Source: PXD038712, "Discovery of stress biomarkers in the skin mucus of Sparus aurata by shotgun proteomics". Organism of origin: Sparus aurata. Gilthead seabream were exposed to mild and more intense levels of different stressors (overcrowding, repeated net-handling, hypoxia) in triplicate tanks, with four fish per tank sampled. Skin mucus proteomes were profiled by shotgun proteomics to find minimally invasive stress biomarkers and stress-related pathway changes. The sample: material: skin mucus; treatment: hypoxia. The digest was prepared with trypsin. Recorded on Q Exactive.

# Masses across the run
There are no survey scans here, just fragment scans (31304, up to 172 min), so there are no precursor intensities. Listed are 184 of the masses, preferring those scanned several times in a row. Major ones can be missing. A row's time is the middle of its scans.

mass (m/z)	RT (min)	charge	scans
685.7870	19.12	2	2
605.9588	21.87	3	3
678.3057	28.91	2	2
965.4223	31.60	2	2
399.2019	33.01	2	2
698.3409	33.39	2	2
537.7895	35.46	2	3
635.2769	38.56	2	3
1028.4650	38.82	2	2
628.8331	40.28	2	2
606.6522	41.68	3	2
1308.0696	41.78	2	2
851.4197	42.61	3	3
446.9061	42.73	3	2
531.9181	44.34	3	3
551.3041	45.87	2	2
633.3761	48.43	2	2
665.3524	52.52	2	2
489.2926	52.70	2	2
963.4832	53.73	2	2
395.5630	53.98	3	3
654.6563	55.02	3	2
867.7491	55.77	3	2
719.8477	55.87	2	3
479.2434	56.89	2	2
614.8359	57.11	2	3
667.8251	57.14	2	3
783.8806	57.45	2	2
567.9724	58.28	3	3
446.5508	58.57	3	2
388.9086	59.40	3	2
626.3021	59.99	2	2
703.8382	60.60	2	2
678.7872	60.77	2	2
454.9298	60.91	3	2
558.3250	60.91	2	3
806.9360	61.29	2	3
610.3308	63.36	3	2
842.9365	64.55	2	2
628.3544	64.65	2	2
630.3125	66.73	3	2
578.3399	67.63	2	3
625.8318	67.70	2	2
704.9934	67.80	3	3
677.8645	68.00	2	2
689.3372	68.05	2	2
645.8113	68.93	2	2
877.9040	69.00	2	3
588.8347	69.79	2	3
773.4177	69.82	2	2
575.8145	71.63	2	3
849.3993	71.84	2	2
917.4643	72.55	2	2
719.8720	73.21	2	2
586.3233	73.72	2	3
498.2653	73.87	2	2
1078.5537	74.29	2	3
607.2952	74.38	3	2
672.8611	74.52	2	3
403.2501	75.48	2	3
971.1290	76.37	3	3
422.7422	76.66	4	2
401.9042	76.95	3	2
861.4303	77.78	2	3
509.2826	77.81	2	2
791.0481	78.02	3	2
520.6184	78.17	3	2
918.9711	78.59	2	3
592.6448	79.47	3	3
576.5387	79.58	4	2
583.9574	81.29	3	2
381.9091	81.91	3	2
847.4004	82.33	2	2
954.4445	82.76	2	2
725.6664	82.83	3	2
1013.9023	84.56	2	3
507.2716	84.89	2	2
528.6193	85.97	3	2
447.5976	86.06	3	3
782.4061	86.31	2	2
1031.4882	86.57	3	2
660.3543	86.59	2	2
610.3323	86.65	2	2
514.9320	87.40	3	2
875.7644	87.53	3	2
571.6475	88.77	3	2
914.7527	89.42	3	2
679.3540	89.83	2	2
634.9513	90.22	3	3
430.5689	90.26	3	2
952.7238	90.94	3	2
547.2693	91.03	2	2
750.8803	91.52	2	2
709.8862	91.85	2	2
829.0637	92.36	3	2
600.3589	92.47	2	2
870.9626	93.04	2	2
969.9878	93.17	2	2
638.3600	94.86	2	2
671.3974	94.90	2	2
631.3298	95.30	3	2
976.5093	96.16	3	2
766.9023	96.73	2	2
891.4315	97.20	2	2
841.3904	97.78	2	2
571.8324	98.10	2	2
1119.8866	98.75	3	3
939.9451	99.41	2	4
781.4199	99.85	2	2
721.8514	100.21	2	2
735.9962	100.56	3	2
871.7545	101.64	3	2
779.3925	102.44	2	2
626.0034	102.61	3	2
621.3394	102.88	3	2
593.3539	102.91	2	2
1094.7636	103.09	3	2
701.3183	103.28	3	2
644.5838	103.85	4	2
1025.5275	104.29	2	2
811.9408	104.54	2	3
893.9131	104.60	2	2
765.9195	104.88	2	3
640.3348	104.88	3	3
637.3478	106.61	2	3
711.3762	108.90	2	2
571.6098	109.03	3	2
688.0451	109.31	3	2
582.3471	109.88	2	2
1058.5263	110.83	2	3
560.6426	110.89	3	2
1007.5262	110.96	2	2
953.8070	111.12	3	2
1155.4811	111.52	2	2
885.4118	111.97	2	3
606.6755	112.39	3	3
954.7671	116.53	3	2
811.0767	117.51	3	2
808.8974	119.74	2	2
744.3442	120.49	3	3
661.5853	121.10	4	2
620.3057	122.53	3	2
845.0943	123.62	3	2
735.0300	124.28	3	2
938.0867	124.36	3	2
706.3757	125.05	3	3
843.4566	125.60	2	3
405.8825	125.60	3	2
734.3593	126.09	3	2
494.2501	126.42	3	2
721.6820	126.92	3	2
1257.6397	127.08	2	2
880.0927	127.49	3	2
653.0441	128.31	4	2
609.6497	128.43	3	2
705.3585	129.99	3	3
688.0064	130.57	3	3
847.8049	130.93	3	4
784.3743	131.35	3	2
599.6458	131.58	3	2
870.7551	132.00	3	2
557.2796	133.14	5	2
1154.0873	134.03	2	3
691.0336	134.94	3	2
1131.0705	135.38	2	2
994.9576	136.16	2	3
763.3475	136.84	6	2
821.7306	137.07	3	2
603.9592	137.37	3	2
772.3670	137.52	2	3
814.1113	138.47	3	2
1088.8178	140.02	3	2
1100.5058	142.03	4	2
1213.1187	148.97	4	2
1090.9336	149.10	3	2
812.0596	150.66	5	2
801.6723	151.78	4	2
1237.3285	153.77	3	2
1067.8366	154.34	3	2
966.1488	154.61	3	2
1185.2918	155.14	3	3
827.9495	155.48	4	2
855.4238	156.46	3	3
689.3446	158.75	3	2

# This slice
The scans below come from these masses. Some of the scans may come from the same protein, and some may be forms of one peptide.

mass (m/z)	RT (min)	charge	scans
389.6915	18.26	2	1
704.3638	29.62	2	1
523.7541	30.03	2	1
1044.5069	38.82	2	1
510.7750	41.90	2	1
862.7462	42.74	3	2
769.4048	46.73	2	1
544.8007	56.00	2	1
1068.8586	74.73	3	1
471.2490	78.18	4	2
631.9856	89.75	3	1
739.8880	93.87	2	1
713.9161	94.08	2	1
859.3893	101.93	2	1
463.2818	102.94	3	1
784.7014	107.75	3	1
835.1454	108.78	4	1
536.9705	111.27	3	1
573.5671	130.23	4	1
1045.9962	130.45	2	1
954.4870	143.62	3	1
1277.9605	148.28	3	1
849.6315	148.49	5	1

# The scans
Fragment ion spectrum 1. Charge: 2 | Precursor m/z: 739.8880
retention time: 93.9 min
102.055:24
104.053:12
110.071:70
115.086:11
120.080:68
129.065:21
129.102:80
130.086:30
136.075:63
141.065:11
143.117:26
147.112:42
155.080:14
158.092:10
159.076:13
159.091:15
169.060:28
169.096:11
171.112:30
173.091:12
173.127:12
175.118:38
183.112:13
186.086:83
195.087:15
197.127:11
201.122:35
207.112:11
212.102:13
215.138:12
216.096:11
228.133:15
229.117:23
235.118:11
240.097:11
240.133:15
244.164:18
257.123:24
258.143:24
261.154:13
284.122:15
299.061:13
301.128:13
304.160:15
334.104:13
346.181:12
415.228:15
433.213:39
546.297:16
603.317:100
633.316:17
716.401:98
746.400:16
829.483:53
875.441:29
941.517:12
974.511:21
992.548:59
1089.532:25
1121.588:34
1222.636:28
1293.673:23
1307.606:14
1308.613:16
Likeliest peptide: GQATEYILGLSGNR
Match confidence: 0.90
From: Protein HGH1 homolog (HGH1, A0A671Y3M5)
Fragment assignments: 175.118 (y1 +R), 346.181 (y3 +GN), 433.213 (y4 +S), 546.297 (y5 +L), 603.317 (y6 +G), 716.401 (y7 +L), 829.483 (y8 +I), 992.548 (y9 +Y), 1121.588 (y10 +E), 1222.636 (y11 +T), 1293.673 (y12 +A), 186.086 (b2 +GQ), 257.123 (b3 +A), 169.060 (b2-NH3), 240.097 (b3-NH3), 158.092 (a2), 143.117 (LG-CO internal), 155.080 (AT-H2O internal), 171.112 (LG internal), 173.091 (AT internal), 173.127 (LS-CO internal), 183.112 (LS-H2O internal), 201.122 (LS internal), 240.133 (GLS-H2O internal), 258.143 (GLS internal), 102.055 (immonium E), 136.075 (immonium Y)

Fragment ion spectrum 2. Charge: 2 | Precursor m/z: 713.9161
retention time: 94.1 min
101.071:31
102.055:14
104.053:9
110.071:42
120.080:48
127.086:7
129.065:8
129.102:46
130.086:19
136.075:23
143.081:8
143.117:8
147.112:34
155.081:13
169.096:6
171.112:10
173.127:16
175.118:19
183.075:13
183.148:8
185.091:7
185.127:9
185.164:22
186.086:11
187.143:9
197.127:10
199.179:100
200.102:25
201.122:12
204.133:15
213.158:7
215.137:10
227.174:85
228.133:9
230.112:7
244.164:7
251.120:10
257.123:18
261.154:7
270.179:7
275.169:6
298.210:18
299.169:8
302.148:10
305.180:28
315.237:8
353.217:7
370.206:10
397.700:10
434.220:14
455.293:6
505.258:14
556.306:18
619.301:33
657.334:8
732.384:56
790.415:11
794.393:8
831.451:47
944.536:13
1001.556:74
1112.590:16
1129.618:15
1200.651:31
Likeliest peptide: LLAQGLVLNAETGK
Match confidence: 0.99
From: Protein arginine N-methyltransferase 3 (PRMT3, A0A671VKP7)
Fragment assignments: 147.112 (y1 +K), 204.133 (y2 +G), 305.180 (y3 +T), 434.220 (y4 +E), 505.258 (y5 +A), 619.301 (y6 +N), 732.384 (y7 +L), 831.451 (y8 +V), 944.536 (y9 +L), 1001.556 (y10 +G), 1129.618 (y11 +Q), 1200.651 (y12 +A), 227.174 (b2 +LL), 298.210 (b3 +A), 129.102 (y1-H2O), 130.086 (y1-NH3), 1112.590 (y11-NH3), 556.306 (y11-H2O^2), 199.179 (a2), 143.117 (GL-CO internal), 171.112 (GL internal), 185.127 (LA internal), 185.164 (LV-CO internal), 186.086 (QG internal), 200.102 (AQ internal), 213.158 (LV internal), 228.133 (LN internal), 257.123 (AQG internal), 270.179 (GLV internal), 299.169 (QGL internal), 370.206 (LAQG internal), 101.071 (immonium Q), 102.055 (immonium E)

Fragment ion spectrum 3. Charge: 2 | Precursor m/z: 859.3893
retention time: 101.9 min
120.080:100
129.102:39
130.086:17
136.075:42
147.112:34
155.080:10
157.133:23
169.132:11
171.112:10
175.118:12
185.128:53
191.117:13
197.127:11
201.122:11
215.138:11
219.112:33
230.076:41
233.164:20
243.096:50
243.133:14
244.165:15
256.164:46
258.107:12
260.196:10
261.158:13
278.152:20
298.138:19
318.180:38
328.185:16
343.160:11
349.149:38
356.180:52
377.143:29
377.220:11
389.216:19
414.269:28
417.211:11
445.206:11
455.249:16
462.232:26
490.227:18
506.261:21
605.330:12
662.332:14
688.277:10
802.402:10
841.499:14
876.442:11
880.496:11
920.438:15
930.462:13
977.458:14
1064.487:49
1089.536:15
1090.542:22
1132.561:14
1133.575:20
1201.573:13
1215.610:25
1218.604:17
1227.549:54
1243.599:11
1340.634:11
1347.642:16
Likeliest peptide: unknown

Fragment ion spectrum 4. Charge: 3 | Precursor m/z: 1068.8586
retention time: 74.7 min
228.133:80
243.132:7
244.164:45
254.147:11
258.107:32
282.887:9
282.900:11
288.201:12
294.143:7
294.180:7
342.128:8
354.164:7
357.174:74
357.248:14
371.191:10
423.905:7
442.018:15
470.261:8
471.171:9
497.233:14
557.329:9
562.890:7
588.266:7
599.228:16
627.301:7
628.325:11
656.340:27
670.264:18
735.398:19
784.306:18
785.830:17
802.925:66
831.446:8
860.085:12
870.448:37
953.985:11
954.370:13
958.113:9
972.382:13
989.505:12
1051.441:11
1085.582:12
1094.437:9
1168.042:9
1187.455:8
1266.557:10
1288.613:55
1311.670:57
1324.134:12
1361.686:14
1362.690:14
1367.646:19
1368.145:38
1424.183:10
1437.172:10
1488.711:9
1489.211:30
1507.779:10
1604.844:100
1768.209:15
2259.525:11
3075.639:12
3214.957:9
Likeliest peptide: not identified

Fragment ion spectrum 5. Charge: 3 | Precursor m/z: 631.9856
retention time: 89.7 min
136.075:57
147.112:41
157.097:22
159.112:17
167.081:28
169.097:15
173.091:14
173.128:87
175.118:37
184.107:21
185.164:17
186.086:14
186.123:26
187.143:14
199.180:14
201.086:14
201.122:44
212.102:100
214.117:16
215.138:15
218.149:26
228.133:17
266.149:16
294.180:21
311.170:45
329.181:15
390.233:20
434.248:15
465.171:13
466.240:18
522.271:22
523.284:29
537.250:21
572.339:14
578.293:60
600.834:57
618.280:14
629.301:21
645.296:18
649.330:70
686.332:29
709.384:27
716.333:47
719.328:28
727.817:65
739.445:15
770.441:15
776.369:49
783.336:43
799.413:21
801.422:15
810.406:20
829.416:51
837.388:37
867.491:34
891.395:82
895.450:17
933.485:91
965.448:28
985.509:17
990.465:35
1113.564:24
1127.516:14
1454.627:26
Likeliest peptide: DKEEIAIAEDASVTQFK
Match confidence: 0.90
From: Ubiquilin-4 (UBQLN4, A0A671V679)
Fragment assignments: 147.112 (y1 +K), 294.180 (y2 +F), 523.284 (y4 +TQ), 709.384 (y6 +SV), 895.450 (y8 +DA), 686.332 (b6), 799.413 (b7 +I)
Another precursor seems to contribute: GTSYHVAIVGAGMAGMTAAK/3 at m/z 631.65, with 218.149 (y2), 390.233 (y4), 578.293 (y6), 645.296 (b6), 649.330 (y7), 716.333 (b7), 829.416 (b8), 837.388 (y9), 965.448 (y11), 985.509 (b10), 1113.564 (b12)

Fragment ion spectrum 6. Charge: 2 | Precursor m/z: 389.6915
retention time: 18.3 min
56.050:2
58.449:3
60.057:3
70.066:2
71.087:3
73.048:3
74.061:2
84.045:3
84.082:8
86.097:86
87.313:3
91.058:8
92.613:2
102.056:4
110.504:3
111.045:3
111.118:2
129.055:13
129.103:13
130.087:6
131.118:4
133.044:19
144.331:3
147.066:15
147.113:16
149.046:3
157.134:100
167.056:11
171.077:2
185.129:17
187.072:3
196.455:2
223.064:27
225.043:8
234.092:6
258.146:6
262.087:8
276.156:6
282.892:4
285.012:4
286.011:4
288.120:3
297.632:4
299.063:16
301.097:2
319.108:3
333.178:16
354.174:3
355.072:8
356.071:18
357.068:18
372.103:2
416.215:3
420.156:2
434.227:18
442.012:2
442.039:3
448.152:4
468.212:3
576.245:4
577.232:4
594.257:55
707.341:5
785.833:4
Likeliest peptide: ALC(cam)TGEK
Match confidence: 0.99
From: E3 SUMO-protein ligase RanBP2 (RANBP2, A0A671X3V7)
Fragment assignments: 147.113 (y1 +K), 276.156 (y2 +E), 333.178 (y3 +G), 434.227 (y4 +T), 594.257 (y5 +C(cam)), 297.632 (y5^2), 707.341 (y6 +L), 354.174 (y6^2), 185.129 (b2 +AL), 129.103 (y1-H2O), 130.087 (y1-NH3), 258.146 (y2-H2O), 416.215 (y4-H2O), 576.245 (y5-H2O), 577.232 (y5-NH3), 157.134 (a2), 187.072 (GE internal), 234.092 (C(cam)T-CO internal), 262.087 (C(cam)T internal), 288.120 (TGE internal), 301.097 (C(cam)TG-H2O internal), 319.108 (C(cam)TG internal), 448.152 (C(cam)TGE internal), 74.061 (immonium T), 84.045 (immonium E-H2O), 84.082 (immonium K-NH3), 86.097 (immonium L/I), 102.056 (immonium E), 133.044 (immonium C(cam))

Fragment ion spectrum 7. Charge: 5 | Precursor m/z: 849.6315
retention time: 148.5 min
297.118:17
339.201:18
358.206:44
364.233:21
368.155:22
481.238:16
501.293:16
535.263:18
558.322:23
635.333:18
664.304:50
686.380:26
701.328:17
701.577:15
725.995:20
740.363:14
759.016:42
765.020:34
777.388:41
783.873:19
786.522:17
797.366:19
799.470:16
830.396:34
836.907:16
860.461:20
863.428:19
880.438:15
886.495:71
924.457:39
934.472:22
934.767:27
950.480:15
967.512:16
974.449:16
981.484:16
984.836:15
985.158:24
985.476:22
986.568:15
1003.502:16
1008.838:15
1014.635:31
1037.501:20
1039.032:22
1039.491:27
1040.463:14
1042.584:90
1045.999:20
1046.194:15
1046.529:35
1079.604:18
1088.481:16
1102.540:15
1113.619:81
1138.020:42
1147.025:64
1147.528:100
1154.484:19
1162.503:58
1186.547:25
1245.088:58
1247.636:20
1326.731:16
Likeliest peptide: LHLHPSSC(cam)HGWIVGEHGDSSVPVWSGVNVAGVSLQSLNPK
Match confidence: 0.90
From: L-lactate dehydrogenase (LDHA, A0A671XTK9)
Fragment assignments: 358.206 (y3 +NPK), 558.322 (y5 +SL), 686.380 (y6 +Q), 799.470 (y7 +L), 886.495 (y8 +S), 1042.584 (y10 +GV), 1113.619 (y11 +A), 1326.731 (y13 +NV), 364.233 (b3 +LHL), 501.293 (b4 +H), 1147.025 (b21^2), 765.020 (b21^3), 797.366 (b22^3 +P), 1245.088 (b23^2 +V), 830.396 (b23^3), 1088.481 (b20-H2O^2), 1138.020 (b21-H2O^2), 1186.547 (b22-H2O^2), 1147.528 (b21^2 isotope)

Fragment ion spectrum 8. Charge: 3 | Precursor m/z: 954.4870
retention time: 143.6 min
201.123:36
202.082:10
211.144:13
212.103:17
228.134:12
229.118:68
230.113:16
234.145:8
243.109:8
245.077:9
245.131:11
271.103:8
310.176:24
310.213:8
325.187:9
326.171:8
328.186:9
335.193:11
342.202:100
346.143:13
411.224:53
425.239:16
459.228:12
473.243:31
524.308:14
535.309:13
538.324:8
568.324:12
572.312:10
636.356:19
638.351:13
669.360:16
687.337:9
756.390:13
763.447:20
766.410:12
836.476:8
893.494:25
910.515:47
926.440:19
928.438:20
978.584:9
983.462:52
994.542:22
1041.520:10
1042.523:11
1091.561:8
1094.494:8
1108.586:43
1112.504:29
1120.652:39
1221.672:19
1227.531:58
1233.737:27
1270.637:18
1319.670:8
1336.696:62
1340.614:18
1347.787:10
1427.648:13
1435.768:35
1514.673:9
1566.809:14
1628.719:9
Likeliest peptide: not identified

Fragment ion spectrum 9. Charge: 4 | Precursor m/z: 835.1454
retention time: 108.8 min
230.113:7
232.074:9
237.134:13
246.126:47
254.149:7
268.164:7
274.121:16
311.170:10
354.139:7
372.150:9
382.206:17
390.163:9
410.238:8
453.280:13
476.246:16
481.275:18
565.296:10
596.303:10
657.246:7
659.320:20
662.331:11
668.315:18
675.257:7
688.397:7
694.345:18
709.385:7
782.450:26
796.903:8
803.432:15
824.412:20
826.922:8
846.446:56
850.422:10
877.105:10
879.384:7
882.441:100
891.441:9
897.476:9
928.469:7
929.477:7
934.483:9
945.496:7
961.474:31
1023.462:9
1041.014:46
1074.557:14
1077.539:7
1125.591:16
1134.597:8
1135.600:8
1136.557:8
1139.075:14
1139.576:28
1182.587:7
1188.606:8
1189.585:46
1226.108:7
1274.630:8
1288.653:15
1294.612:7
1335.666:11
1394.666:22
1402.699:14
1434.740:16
Likeliest peptide: SSGSASSEPPSSPVPEYVFKPPSRPDFGTMGR
Match confidence: 0.90
From: Argonaute RISC catalytic component 2 (AGO2, A0A671X3H3)
Fragment assignments: 668.315 (y6), 659.320 (y12^2), 796.903 (y14^2 +FK), 846.446 (y15^2 +V), 1041.014 (y18^2 +PEY), 694.345 (y18^3), 1139.075 (y20^2 +PV), 1182.587 (y21^2 +S), 1226.108 (y22^2 +S), 1274.630 (y23^2 +P), 882.441 (y24^3 +P), 390.163 (b5), 372.150 (b5-H2O), 675.257 (b8-H2O), 410.238 (KPPS internal), 565.296 (PPSSPV internal), 1139.576 (y20^2 isotope)

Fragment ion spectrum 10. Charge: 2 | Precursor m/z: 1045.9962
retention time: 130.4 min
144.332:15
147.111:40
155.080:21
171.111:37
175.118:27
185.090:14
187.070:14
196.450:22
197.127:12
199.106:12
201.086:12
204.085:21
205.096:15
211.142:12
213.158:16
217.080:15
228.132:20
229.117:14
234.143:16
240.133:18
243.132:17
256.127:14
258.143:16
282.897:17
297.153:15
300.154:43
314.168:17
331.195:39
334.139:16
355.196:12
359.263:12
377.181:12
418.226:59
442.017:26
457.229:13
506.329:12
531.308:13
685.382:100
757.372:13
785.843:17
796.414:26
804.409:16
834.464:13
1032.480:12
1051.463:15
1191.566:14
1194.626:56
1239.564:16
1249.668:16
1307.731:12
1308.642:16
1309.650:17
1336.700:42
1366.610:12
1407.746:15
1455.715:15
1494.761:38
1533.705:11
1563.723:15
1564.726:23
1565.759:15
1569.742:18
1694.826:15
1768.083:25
Likeliest peptide: FGESTGGFNFSFQPGISPSK
Match confidence: 0.99
From: E3 SUMO-protein ligase RanBP2 (RANBP2, A0A671X3V7)
Fragment assignments: 147.111 (y1 +K), 234.143 (y2 +S), 331.195 (y3 +P), 418.226 (y4 +S), 531.308 (y5 +I), 685.382 (y7 +PG), 1308.642 (y12), 1455.715 (y13 +F), 205.096 (b2 +FG), 334.139 (b3 +E), 314.168 (y3-NH3), 796.414 (y8-NH3), 240.133 (GIS-H2O internal), 258.143 (GIS internal), 355.196 (PGIS internal), 1309.650 (y12 isotope)

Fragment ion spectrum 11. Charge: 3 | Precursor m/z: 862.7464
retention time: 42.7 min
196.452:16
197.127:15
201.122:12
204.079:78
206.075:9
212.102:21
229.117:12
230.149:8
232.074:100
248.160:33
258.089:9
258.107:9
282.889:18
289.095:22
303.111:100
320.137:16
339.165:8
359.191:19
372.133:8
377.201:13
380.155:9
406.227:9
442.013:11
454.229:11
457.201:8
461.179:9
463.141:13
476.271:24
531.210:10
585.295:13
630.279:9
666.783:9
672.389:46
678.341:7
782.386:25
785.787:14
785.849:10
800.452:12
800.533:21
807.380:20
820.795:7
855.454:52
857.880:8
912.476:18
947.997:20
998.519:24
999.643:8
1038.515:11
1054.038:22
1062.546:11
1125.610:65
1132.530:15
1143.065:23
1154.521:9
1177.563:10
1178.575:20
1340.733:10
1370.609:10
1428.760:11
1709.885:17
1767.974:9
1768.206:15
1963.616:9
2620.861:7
Likeliest peptide: C(cam)AAC(cam)QTANPNASSKPDIQPVVETK
Match confidence: 0.99
From: E3 SUMO-protein ligase RanBP2 (RANBP2, A0A671X3V7)
Fragment assignments: 248.160 (y2 +TK), 377.201 (y3 +E), 476.271 (y4 +V), 672.389 (y6 +PV), 800.452 (y7 +Q), 1125.610 (y10 +PDI), 1340.733 (y12 +SK), 1709.885 (y16), 855.454 (y16^2), 912.476 (y17^2 +N), 947.997 (y18^2 +A), 998.519 (y19^2 +T), 1062.546 (y20^2 +Q), 232.074 (b2 +C(cam)A), 303.111 (b3 +A), 463.141 (b4 +C(cam)), 230.149 (y2-H2O), 359.191 (y3-H2O), 1054.038 (y20-NH3^2), 204.079 (a2), 197.127 (PV internal), 201.122 (DI-CO internal), 212.102 (NP internal), 229.117 (DI internal), 289.095 (C(cam)Q internal), 454.229 (PDIQ internal), 457.201 (PNASS internal), 461.179 (AC(cam)QT internal), 585.295 (PNASSK internal)

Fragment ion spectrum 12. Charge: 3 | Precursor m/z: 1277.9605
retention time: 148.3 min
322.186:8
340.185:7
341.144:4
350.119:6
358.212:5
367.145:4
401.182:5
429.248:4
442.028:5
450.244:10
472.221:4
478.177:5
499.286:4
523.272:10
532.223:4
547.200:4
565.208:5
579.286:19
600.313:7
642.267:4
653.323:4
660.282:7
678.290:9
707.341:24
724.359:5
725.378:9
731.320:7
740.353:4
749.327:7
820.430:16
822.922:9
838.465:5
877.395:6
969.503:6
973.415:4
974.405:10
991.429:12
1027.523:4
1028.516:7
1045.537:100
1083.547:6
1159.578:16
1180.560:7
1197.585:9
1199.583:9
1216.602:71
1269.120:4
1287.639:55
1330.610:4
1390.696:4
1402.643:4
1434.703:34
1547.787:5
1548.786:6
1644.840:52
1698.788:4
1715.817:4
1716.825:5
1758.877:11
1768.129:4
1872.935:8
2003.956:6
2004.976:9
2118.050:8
Likeliest peptide: SMMQSLAQNPELASQVLMNNPLFAGNPQLQEQFR
Match confidence: 0.99
From: Ubiquilin-4 (UBQLN4, A0A671V679)
Fragment assignments: 322.186 (y2 +FR), 450.244 (y3 +Q), 579.286 (y4 +E), 707.341 (y5 +Q), 820.430 (y6 +L), 1045.537 (y8 +PQ), 523.272 (y8^2), 1159.578 (y9 +N), 1216.602 (y10 +G), 1287.639 (y11 +A), 1434.703 (y12 +F), 1547.787 (y13 +L), 1644.840 (y14 +P), 822.922 (y14^2), 1758.877 (y15 +N), 1872.935 (y16 +N), 2003.956 (y17 +M), 350.119 (b3 +SMM), 478.177 (b4 +Q), 565.208 (b5 +S), 678.290 (b6 +L), 749.327 (b7 +A), 877.395 (b8 +Q), 991.429 (b9 +N), 1330.610 (b12 +PEL), 1027.523 (y8-H2O), 1028.516 (y8-NH3), 1199.583 (y10-NH3), 547.200 (b5-H2O), 660.282 (b6-H2O), 731.320 (b7-H2O), 973.415 (b9-H2O), 974.405 (b9-NH3), 1698.788 (b16-NH3), 340.185 (PEL internal), 341.144 (NPE internal), 358.212 (PLF internal), 429.248 (PLFA internal), 600.313 (PLFAGN internal), 724.359 (PQLQEQ internal), 1548.786 (y13 isotope), 2004.976 (y17 isotope)

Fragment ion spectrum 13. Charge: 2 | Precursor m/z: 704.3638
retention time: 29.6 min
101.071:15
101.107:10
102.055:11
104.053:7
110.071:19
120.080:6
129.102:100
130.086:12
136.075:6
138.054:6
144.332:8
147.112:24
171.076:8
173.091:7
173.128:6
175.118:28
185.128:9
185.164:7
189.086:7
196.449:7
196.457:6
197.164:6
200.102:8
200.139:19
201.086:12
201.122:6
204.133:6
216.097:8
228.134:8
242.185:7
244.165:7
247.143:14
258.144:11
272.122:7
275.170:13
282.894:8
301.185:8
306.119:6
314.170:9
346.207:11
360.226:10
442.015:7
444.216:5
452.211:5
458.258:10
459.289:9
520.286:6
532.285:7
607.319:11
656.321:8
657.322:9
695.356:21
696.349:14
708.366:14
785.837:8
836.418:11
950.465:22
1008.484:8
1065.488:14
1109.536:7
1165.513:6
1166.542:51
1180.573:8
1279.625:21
Likeliest peptide: KLTDNQTSTMIR
Match confidence: 0.99
From: Argonaute RISC catalytic component 2 (AGO2, A0A671X3H3)
Fragment assignments: 175.118 (y1 +R), 520.286 (y4 +TMI), 607.319 (y5 +S), 708.366 (y6 +T), 836.418 (y7 +Q), 950.465 (y8 +N), 1065.488 (y9 +D), 1166.542 (y10 +T), 1279.625 (y11 +L), 242.185 (b2 +KL), 458.258 (b4 +TD), 101.107 (a1), 695.356 (prec-H2O^2), 101.071 (immonium Q), 104.053 (immonium M)

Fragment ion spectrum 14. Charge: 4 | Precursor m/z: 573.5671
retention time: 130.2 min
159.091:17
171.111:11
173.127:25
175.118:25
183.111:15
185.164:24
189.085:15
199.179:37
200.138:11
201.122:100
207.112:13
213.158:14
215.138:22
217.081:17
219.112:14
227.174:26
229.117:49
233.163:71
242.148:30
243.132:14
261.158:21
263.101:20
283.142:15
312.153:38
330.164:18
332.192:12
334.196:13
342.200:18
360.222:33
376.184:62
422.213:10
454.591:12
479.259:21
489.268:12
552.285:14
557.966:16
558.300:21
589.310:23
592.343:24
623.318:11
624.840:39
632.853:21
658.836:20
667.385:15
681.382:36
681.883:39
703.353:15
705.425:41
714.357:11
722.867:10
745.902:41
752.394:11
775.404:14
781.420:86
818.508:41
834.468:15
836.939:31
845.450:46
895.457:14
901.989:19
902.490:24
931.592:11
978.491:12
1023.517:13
Likeliest peptide: LFDLLQAELAARPADAHVNVK
Match confidence: 0.99
From: E3 SUMO-protein ligase RanBP2 (RANBP2, A0A671X3V7)
Fragment assignments: 360.222 (y3 +NVK), 667.385 (y6 +AHV), 334.196 (y6^2), 624.840 (y12^2), 681.382 (y13^2 +L), 454.591 (y13^3), 745.902 (y14^2 +E), 781.420 (y15^2 +A), 845.450 (y16^2 +Q), 901.989 (y17^2 +L), 261.158 (b2 +LF), 376.184 (b3 +D), 489.268 (b4 +L), 836.939 (y16-NH3^2), 233.163 (a2), 342.200 (DLL internal), 422.213 (AHVN internal), 681.883 (y13^2 isotope), 902.490 (y17^2 isotope)

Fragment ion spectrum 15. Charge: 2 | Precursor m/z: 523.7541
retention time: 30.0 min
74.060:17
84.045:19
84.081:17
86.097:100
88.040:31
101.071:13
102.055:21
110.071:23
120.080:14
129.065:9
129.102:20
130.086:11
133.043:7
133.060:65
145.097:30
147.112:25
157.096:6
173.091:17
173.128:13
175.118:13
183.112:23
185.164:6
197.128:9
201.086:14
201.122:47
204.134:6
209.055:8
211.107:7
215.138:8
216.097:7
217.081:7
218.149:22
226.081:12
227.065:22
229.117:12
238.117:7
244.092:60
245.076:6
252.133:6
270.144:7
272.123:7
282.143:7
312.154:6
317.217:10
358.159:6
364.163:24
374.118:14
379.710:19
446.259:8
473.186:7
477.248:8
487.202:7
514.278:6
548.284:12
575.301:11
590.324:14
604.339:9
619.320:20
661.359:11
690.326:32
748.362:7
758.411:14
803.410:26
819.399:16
Likeliest peptide: DQIDEEVAK
Match confidence: 0.99
From: histidine--tRNA ligase (HARS1, A0A671VC14)
Fragment assignments: 147.112 (y1 +K), 218.149 (y2 +A), 317.217 (y3 +V), 446.259 (y4 +E), 575.301 (y5 +E), 690.326 (y6 +D), 803.410 (y7 +I), 244.092 (b2 +DQ), 129.102 (y1-H2O), 130.086 (y1-NH3), 201.122 (y2-NH3), 226.081 (b2-H2O), 227.065 (b2-NH3), 88.040 (a1), 216.097 (a2), 358.159 (IDE internal), 374.118 (DEE internal), 473.186 (DEEV internal), 487.202 (IDEE internal), 84.045 (immonium E-H2O), 84.081 (immonium K-NH3), 86.097 (immonium L/I), 101.071 (immonium Q), 102.055 (immonium E)

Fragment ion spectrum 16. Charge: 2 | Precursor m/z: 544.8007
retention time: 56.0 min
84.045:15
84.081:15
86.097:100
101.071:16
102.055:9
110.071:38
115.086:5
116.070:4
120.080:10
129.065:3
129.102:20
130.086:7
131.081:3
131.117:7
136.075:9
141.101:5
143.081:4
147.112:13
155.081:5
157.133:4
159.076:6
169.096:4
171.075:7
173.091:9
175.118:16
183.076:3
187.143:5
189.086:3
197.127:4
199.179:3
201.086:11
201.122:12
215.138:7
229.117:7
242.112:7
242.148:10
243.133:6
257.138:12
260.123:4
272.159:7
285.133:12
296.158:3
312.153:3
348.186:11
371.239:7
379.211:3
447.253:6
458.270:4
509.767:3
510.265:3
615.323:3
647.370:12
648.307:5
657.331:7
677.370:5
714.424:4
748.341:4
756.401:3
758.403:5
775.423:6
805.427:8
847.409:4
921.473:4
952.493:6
Likeliest peptide: EALQSLVGGSK
Match confidence: 0.99
From: FAST kinase domain-containing protein 4 (TBRG4, A0A671TVS8)
Fragment assignments: 147.112 (y1 +K), 348.186 (y4 +GGS), 447.253 (y5 +V), 647.370 (y7 +SL), 775.423 (y8 +Q), 201.086 (b2 +EA), 129.102 (y1-H2O), 130.086 (y1-NH3), 272.159 (y6-NH3^2), 758.403 (y8-NH3), 379.211 (y8-H2O^2), 183.076 (b2-H2O), 296.158 (b3-H2O), 102.055 (a1), 173.091 (a2), 84.045 (immonium E-H2O), 84.081 (immonium K-NH3), 86.097 (immonium L/I), 101.071 (immonium Q)

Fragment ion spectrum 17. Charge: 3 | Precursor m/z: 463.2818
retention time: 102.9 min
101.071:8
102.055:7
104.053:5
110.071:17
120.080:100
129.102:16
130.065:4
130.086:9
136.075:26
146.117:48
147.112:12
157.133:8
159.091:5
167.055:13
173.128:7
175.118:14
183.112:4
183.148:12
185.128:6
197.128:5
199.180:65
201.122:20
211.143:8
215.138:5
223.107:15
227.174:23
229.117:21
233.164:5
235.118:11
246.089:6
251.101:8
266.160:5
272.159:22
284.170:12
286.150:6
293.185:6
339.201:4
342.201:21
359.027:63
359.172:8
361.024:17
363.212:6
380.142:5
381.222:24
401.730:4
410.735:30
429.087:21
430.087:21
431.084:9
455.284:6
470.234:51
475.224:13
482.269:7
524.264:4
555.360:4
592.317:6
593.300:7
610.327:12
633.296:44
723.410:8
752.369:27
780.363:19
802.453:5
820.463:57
Likeliest peptide: LLLDIPLQTPHK
Match confidence: 0.99
From: E3 SUMO-protein ligase RanBP2 (RANBP2, A0A671X3V7)
Fragment assignments: 147.112 (y1 +K), 284.170 (y2 +H), 381.222 (y3 +P), 482.269 (y4 +T), 610.327 (y5 +Q), 723.410 (y6 +L), 820.463 (y7 +P), 410.735 (y7^2), 227.174 (b2 +LL), 455.284 (b4 +LD), 129.102 (y1-H2O), 130.086 (y1-NH3), 266.160 (y2-H2O), 363.212 (y3-H2O), 592.317 (y5-H2O), 593.300 (y5-NH3), 802.453 (y7-H2O), 401.730 (y7-H2O^2), 199.180 (a2), 339.201 (PLQ internal), 342.201 (LLD internal), 101.071 (immonium Q), 110.071 (immonium H)

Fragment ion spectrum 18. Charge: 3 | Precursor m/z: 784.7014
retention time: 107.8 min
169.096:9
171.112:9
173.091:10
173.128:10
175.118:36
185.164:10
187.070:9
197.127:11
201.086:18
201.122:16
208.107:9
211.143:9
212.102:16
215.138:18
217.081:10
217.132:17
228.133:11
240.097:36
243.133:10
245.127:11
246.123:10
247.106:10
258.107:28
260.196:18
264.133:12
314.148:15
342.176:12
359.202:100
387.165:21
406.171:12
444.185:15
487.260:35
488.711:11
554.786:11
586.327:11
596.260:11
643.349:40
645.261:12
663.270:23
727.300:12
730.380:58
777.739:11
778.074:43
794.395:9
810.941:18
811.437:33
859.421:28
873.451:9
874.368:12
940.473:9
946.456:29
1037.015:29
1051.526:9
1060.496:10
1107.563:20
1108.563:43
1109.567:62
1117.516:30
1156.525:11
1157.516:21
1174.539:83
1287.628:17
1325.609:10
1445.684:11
Likeliest peptide: EQFGSNPFSALGGNSESGVQPSR
Match confidence: 0.99
From: Ubiquilin-4 (UBQLN4, A0A671V679)
Fragment assignments: 175.118 (y1 +R), 359.202 (y3 +PS), 487.260 (y4 +Q), 586.327 (y5 +V), 643.349 (y6 +G), 730.380 (y7 +S), 859.421 (y8 +E), 946.456 (y9 +S), 1060.496 (y10 +N), 1117.516 (y11 +G), 1174.539 (y12 +G), 1287.628 (y13 +L), 1445.684 (y15 +SA), 258.107 (b2 +EQ), 663.270 (b6), 342.176 (y3-NH3), 1156.525 (y12-H2O), 1157.516 (y12-NH3), 240.097 (b2-H2O), 387.165 (b3-H2O), 444.185 (b4-H2O), 645.261 (b6-H2O), 171.112 (LG internal), 212.102 (NP internal), 217.081 (SE internal), 217.132 (PF-CO internal), 228.133 (VQ internal), 245.127 (PF internal), 406.171 (FGSN internal)

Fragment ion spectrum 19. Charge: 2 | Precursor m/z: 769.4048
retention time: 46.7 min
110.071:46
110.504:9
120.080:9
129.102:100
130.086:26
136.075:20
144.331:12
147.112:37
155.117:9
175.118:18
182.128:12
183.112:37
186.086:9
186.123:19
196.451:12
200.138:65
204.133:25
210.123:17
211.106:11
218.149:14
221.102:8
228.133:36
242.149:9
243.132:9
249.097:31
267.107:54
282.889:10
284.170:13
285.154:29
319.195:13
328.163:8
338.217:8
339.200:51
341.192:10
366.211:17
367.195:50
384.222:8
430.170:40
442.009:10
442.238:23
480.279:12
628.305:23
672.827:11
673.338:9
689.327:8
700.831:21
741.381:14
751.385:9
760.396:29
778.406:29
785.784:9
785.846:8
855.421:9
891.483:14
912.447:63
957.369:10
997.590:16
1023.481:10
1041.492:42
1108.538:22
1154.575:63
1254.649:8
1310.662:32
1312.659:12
Likeliest peptide: QVGVLEGNLGETGHK
Match confidence: 0.99
From: Keratin, type 1, gene c5 (krt1-c5, A0A671YCE0) (or a close relative)
Fragment assignments: 147.112 (y1 +K), 284.170 (y2 +H), 341.192 (y3 +G), 442.238 (y4 +T), 628.305 (y6 +GE), 741.381 (y7 +L), 855.421 (y8 +N), 912.447 (y9 +G), 1041.492 (y10 +E), 1154.575 (y11 +L), 1310.662 (y13 +GV), 228.133 (b2 +QV), 285.154 (b3 +G), 384.222 (b4 +V), 129.102 (y1-H2O), 130.086 (y1-NH3), 1023.481 (y10-H2O), 210.123 (b2-H2O), 211.106 (b2-NH3), 366.211 (b4-H2O), 367.195 (b4-NH3), 480.279 (b5-NH3), 200.138 (a2), 760.396 (prec-H2O^2), 243.132 (LE internal), 110.071 (immonium H)

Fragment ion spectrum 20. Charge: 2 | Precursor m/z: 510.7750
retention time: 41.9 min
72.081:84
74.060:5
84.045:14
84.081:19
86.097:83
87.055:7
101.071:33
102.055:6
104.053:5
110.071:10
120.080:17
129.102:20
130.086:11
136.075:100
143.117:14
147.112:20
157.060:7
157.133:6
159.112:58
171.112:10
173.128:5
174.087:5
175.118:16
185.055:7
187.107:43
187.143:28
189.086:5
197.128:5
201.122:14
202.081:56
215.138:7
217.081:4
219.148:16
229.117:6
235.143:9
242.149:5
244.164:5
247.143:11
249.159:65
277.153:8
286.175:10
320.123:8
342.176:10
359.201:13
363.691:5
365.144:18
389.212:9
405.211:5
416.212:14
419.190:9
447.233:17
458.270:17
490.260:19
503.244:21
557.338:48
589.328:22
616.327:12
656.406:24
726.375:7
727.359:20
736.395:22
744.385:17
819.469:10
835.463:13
Likeliest peptide: SNYVVVPSR
Match confidence: 0.95
From: Nectin cell adhesion molecule 1 (NECTIN1, A0A671XPF7)
Fragment assignments: 175.118 (y1 +R), 359.201 (y3 +PS), 458.270 (y4 +V), 557.338 (y5 +V), 656.406 (y6 +V), 819.469 (y7 +Y), 202.081 (b2 +SN), 365.144 (b3 +Y), 342.176 (y3-NH3), 185.055 (b2-NH3), 174.087 (a2), 72.081 (immonium V), 87.055 (immonium N), 136.075 (immonium Y)

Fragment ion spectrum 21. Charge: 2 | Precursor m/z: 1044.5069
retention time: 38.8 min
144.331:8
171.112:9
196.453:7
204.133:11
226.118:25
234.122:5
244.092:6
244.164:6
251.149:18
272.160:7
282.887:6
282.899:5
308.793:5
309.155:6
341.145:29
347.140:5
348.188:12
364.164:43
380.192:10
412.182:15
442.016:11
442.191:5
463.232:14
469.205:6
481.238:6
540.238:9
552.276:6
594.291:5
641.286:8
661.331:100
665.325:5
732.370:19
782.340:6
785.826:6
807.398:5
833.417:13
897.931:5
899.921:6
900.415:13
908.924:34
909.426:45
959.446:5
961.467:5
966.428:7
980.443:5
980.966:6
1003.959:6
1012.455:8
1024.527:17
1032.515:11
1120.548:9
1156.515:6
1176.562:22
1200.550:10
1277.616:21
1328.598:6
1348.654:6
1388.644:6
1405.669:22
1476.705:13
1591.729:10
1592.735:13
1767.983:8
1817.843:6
Likeliest peptide: VATPQDAGATGSAQTAPTVC(cam)GK
Match confidence: 0.99
From: E3 SUMO-protein ligase RanBP2 (RANBP2, A0A671X3V7)
Fragment assignments: 204.133 (y2 +GK), 364.164 (y3 +C(cam)), 463.232 (y4 +V), 661.331 (y6 +PT), 732.370 (y7 +A), 833.417 (y8 +T), 961.467 (y9 +Q), 1032.515 (y10 +A), 1176.562 (y12 +GS), 1277.616 (y13 +T), 1348.654 (y14 +A), 1405.669 (y15 +G), 1476.705 (y16 +A), 1591.729 (y17 +D), 908.924 (y19^2 +PQ), 959.446 (y20^2 +T), 171.112 (b2 +VA), 272.160 (b3 +T), 347.140 (y3-NH3), 1388.644 (y15-NH3), 899.921 (y19-H2O^2), 900.415 (y19-NH3^2), 594.291 (b6-H2O), 665.325 (b7-H2O), 244.164 (a3), 226.118 (PQ internal), 244.092 (QD internal), 341.145 (PQD internal), 412.182 (PQDA internal), 442.191 (TPQD internal), 469.205 (PQDAG internal), 540.238 (PQDAGA internal), 909.426 (y19^2 isotope), 1592.735 (y17 isotope)

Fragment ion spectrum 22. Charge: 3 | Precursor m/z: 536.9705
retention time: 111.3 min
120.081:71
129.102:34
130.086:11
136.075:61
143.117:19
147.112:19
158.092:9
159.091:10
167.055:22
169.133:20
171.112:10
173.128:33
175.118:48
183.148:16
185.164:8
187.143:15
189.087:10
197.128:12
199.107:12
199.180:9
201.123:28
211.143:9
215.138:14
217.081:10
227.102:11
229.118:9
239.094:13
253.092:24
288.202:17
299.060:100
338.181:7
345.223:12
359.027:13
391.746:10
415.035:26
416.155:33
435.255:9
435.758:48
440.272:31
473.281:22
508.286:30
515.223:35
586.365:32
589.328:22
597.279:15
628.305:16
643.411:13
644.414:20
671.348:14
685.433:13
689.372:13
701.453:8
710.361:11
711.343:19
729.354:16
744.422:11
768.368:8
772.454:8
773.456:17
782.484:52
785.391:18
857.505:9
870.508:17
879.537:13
Likeliest peptide: DHYVITPPVLQGLR with an M+1 precursor
Match confidence: 0.99
From: MMS19 nucleotide excision repair protein (MMS19, A0A671TTN8)
Fragment assignments: 175.118 (y1 +R), 288.202 (y2 +L), 345.223 (y3 +G), 473.281 (y4 +Q), 586.365 (y5 +L), 685.433 (y6 +V), 782.484 (y7 +P), 391.746 (y7^2), 879.537 (y8 +P), 440.272 (y8^2), 253.092 (b2 +DH), 416.155 (b3 +Y), 515.223 (b4 +V), 628.305 (b5 +I), 729.354 (b6 +T), 158.092 (y1-NH3), 711.343 (b6-H2O), 136.075 (immonium Y)

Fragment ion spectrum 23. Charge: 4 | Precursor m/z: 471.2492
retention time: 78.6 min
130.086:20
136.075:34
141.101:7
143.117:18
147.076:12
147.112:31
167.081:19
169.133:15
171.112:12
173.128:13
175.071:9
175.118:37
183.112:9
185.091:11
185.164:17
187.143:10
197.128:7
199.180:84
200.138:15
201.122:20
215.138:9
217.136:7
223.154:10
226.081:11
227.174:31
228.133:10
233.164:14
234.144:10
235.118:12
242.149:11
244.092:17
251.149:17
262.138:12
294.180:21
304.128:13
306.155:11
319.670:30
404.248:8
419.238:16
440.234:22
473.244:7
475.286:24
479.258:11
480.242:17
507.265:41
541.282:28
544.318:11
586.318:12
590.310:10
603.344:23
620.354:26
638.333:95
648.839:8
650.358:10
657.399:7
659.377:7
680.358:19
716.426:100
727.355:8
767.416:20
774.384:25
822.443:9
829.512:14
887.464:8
Likeliest peptide: APHLPSGGGLENLPTGAHR with an M+1 precursor
Match confidence: 0.98
From: FAST kinase domain-containing protein 4 (TBRG4, A0A671TVS8)
Fragment assignments: 175.118 (y1 +R), 440.234 (y4 +GAH), 541.282 (y5 +T), 638.333 (y6 +P), 319.670 (y6^2), 306.155 (b3 +APH), 419.238 (b4 +L), 774.384 (b9), 887.464 (b10 +L), 262.138 (y5-H2O^2), 141.101 (a2), 228.133 (GGL internal)

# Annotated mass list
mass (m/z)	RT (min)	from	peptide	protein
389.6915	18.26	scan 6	ALC(cam)TGEK	RANBP2
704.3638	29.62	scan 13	KLTDNQTSTMIR	AGO2
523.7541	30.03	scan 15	DQIDEEVAK	HARS1
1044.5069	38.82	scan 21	VATPQDAGATGSAQTAPTVC(cam)GK	RANBP2
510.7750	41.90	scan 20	SNYVVVPSR	NECTIN1
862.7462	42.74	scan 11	C(cam)AAC(cam)QTANPNASSKPDIQPVVETK	RANBP2
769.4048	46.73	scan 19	QVGVLEGNLGETGHK	krt1-c5 (or a close relative)
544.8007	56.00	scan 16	EALQSLVGGSK	TBRG4
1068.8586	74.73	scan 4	unassigned	-
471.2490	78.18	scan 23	APHLPSGGGLENLPTGAHR with an M+1 precursor	TBRG4
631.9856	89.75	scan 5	DKEEIAIAEDASVTQFK	UBQLN4
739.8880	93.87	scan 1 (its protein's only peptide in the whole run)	GQATEYILGLSGNR	HGH1 (rests on one peptide)
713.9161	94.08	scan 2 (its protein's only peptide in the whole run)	LLAQGLVLNAETGK	PRMT3 (rests on one peptide)
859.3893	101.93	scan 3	unassigned	-
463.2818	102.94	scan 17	LLLDIPLQTPHK	RANBP2
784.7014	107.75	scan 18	EQFGSNPFSALGGNSESGVQPSR	UBQLN4
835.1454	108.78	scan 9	SSGSASSEPPSSPVPEYVFKPPSRPDFGTMGR	AGO2
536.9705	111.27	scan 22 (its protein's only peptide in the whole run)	DHYVITPPVLQGLR with an M+1 precursor	MMS19 (rests on one peptide)
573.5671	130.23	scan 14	LFDLLQAELAARPADAHVNVK	RANBP2
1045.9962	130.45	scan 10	FGESTGGFNFSFQPGISPSK	RANBP2
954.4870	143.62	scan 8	unassigned	-
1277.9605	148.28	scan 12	SMMQSLAQNPELASQVLMNNPLFAGNPQLQEQFR	UBQLN4
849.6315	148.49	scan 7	LHLHPSSC(cam)HGWIVGEHGDSSVPVWSGVNVAGVSLQSLNPK	LDHA

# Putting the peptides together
- Scans 5, 12 and 18: 3 peptides of Ubiquilin-4 (UBQLN4, A0A671V679). These scans cover residues 51-67, 305-327 and 413-446 of its 642 residues.
- Scans 6, 10, 11, 14, 17 and 21: 6 peptides of E3 SUMO-protein ligase RanBP2 (RANBP2, A0A671X3V7). These scans cover residues 150-170, 1402-1425, 2015-2026, 2129-2148, 2326-2347 and 2966-2972 of its 3092 residues.
- Scans 9 and 13: 2 peptides of Argonaute RISC catalytic component 2 (AGO2, A0A671X3H3). These scans cover residues 7-38 and 355-366 of its 814 residues.
- Scans 16 and 23: 2 peptides of FAST kinase domain-containing protein 4 (TBRG4, A0A671TVS8). These scans cover residues 500-510 and 545-563 of its 634 residues.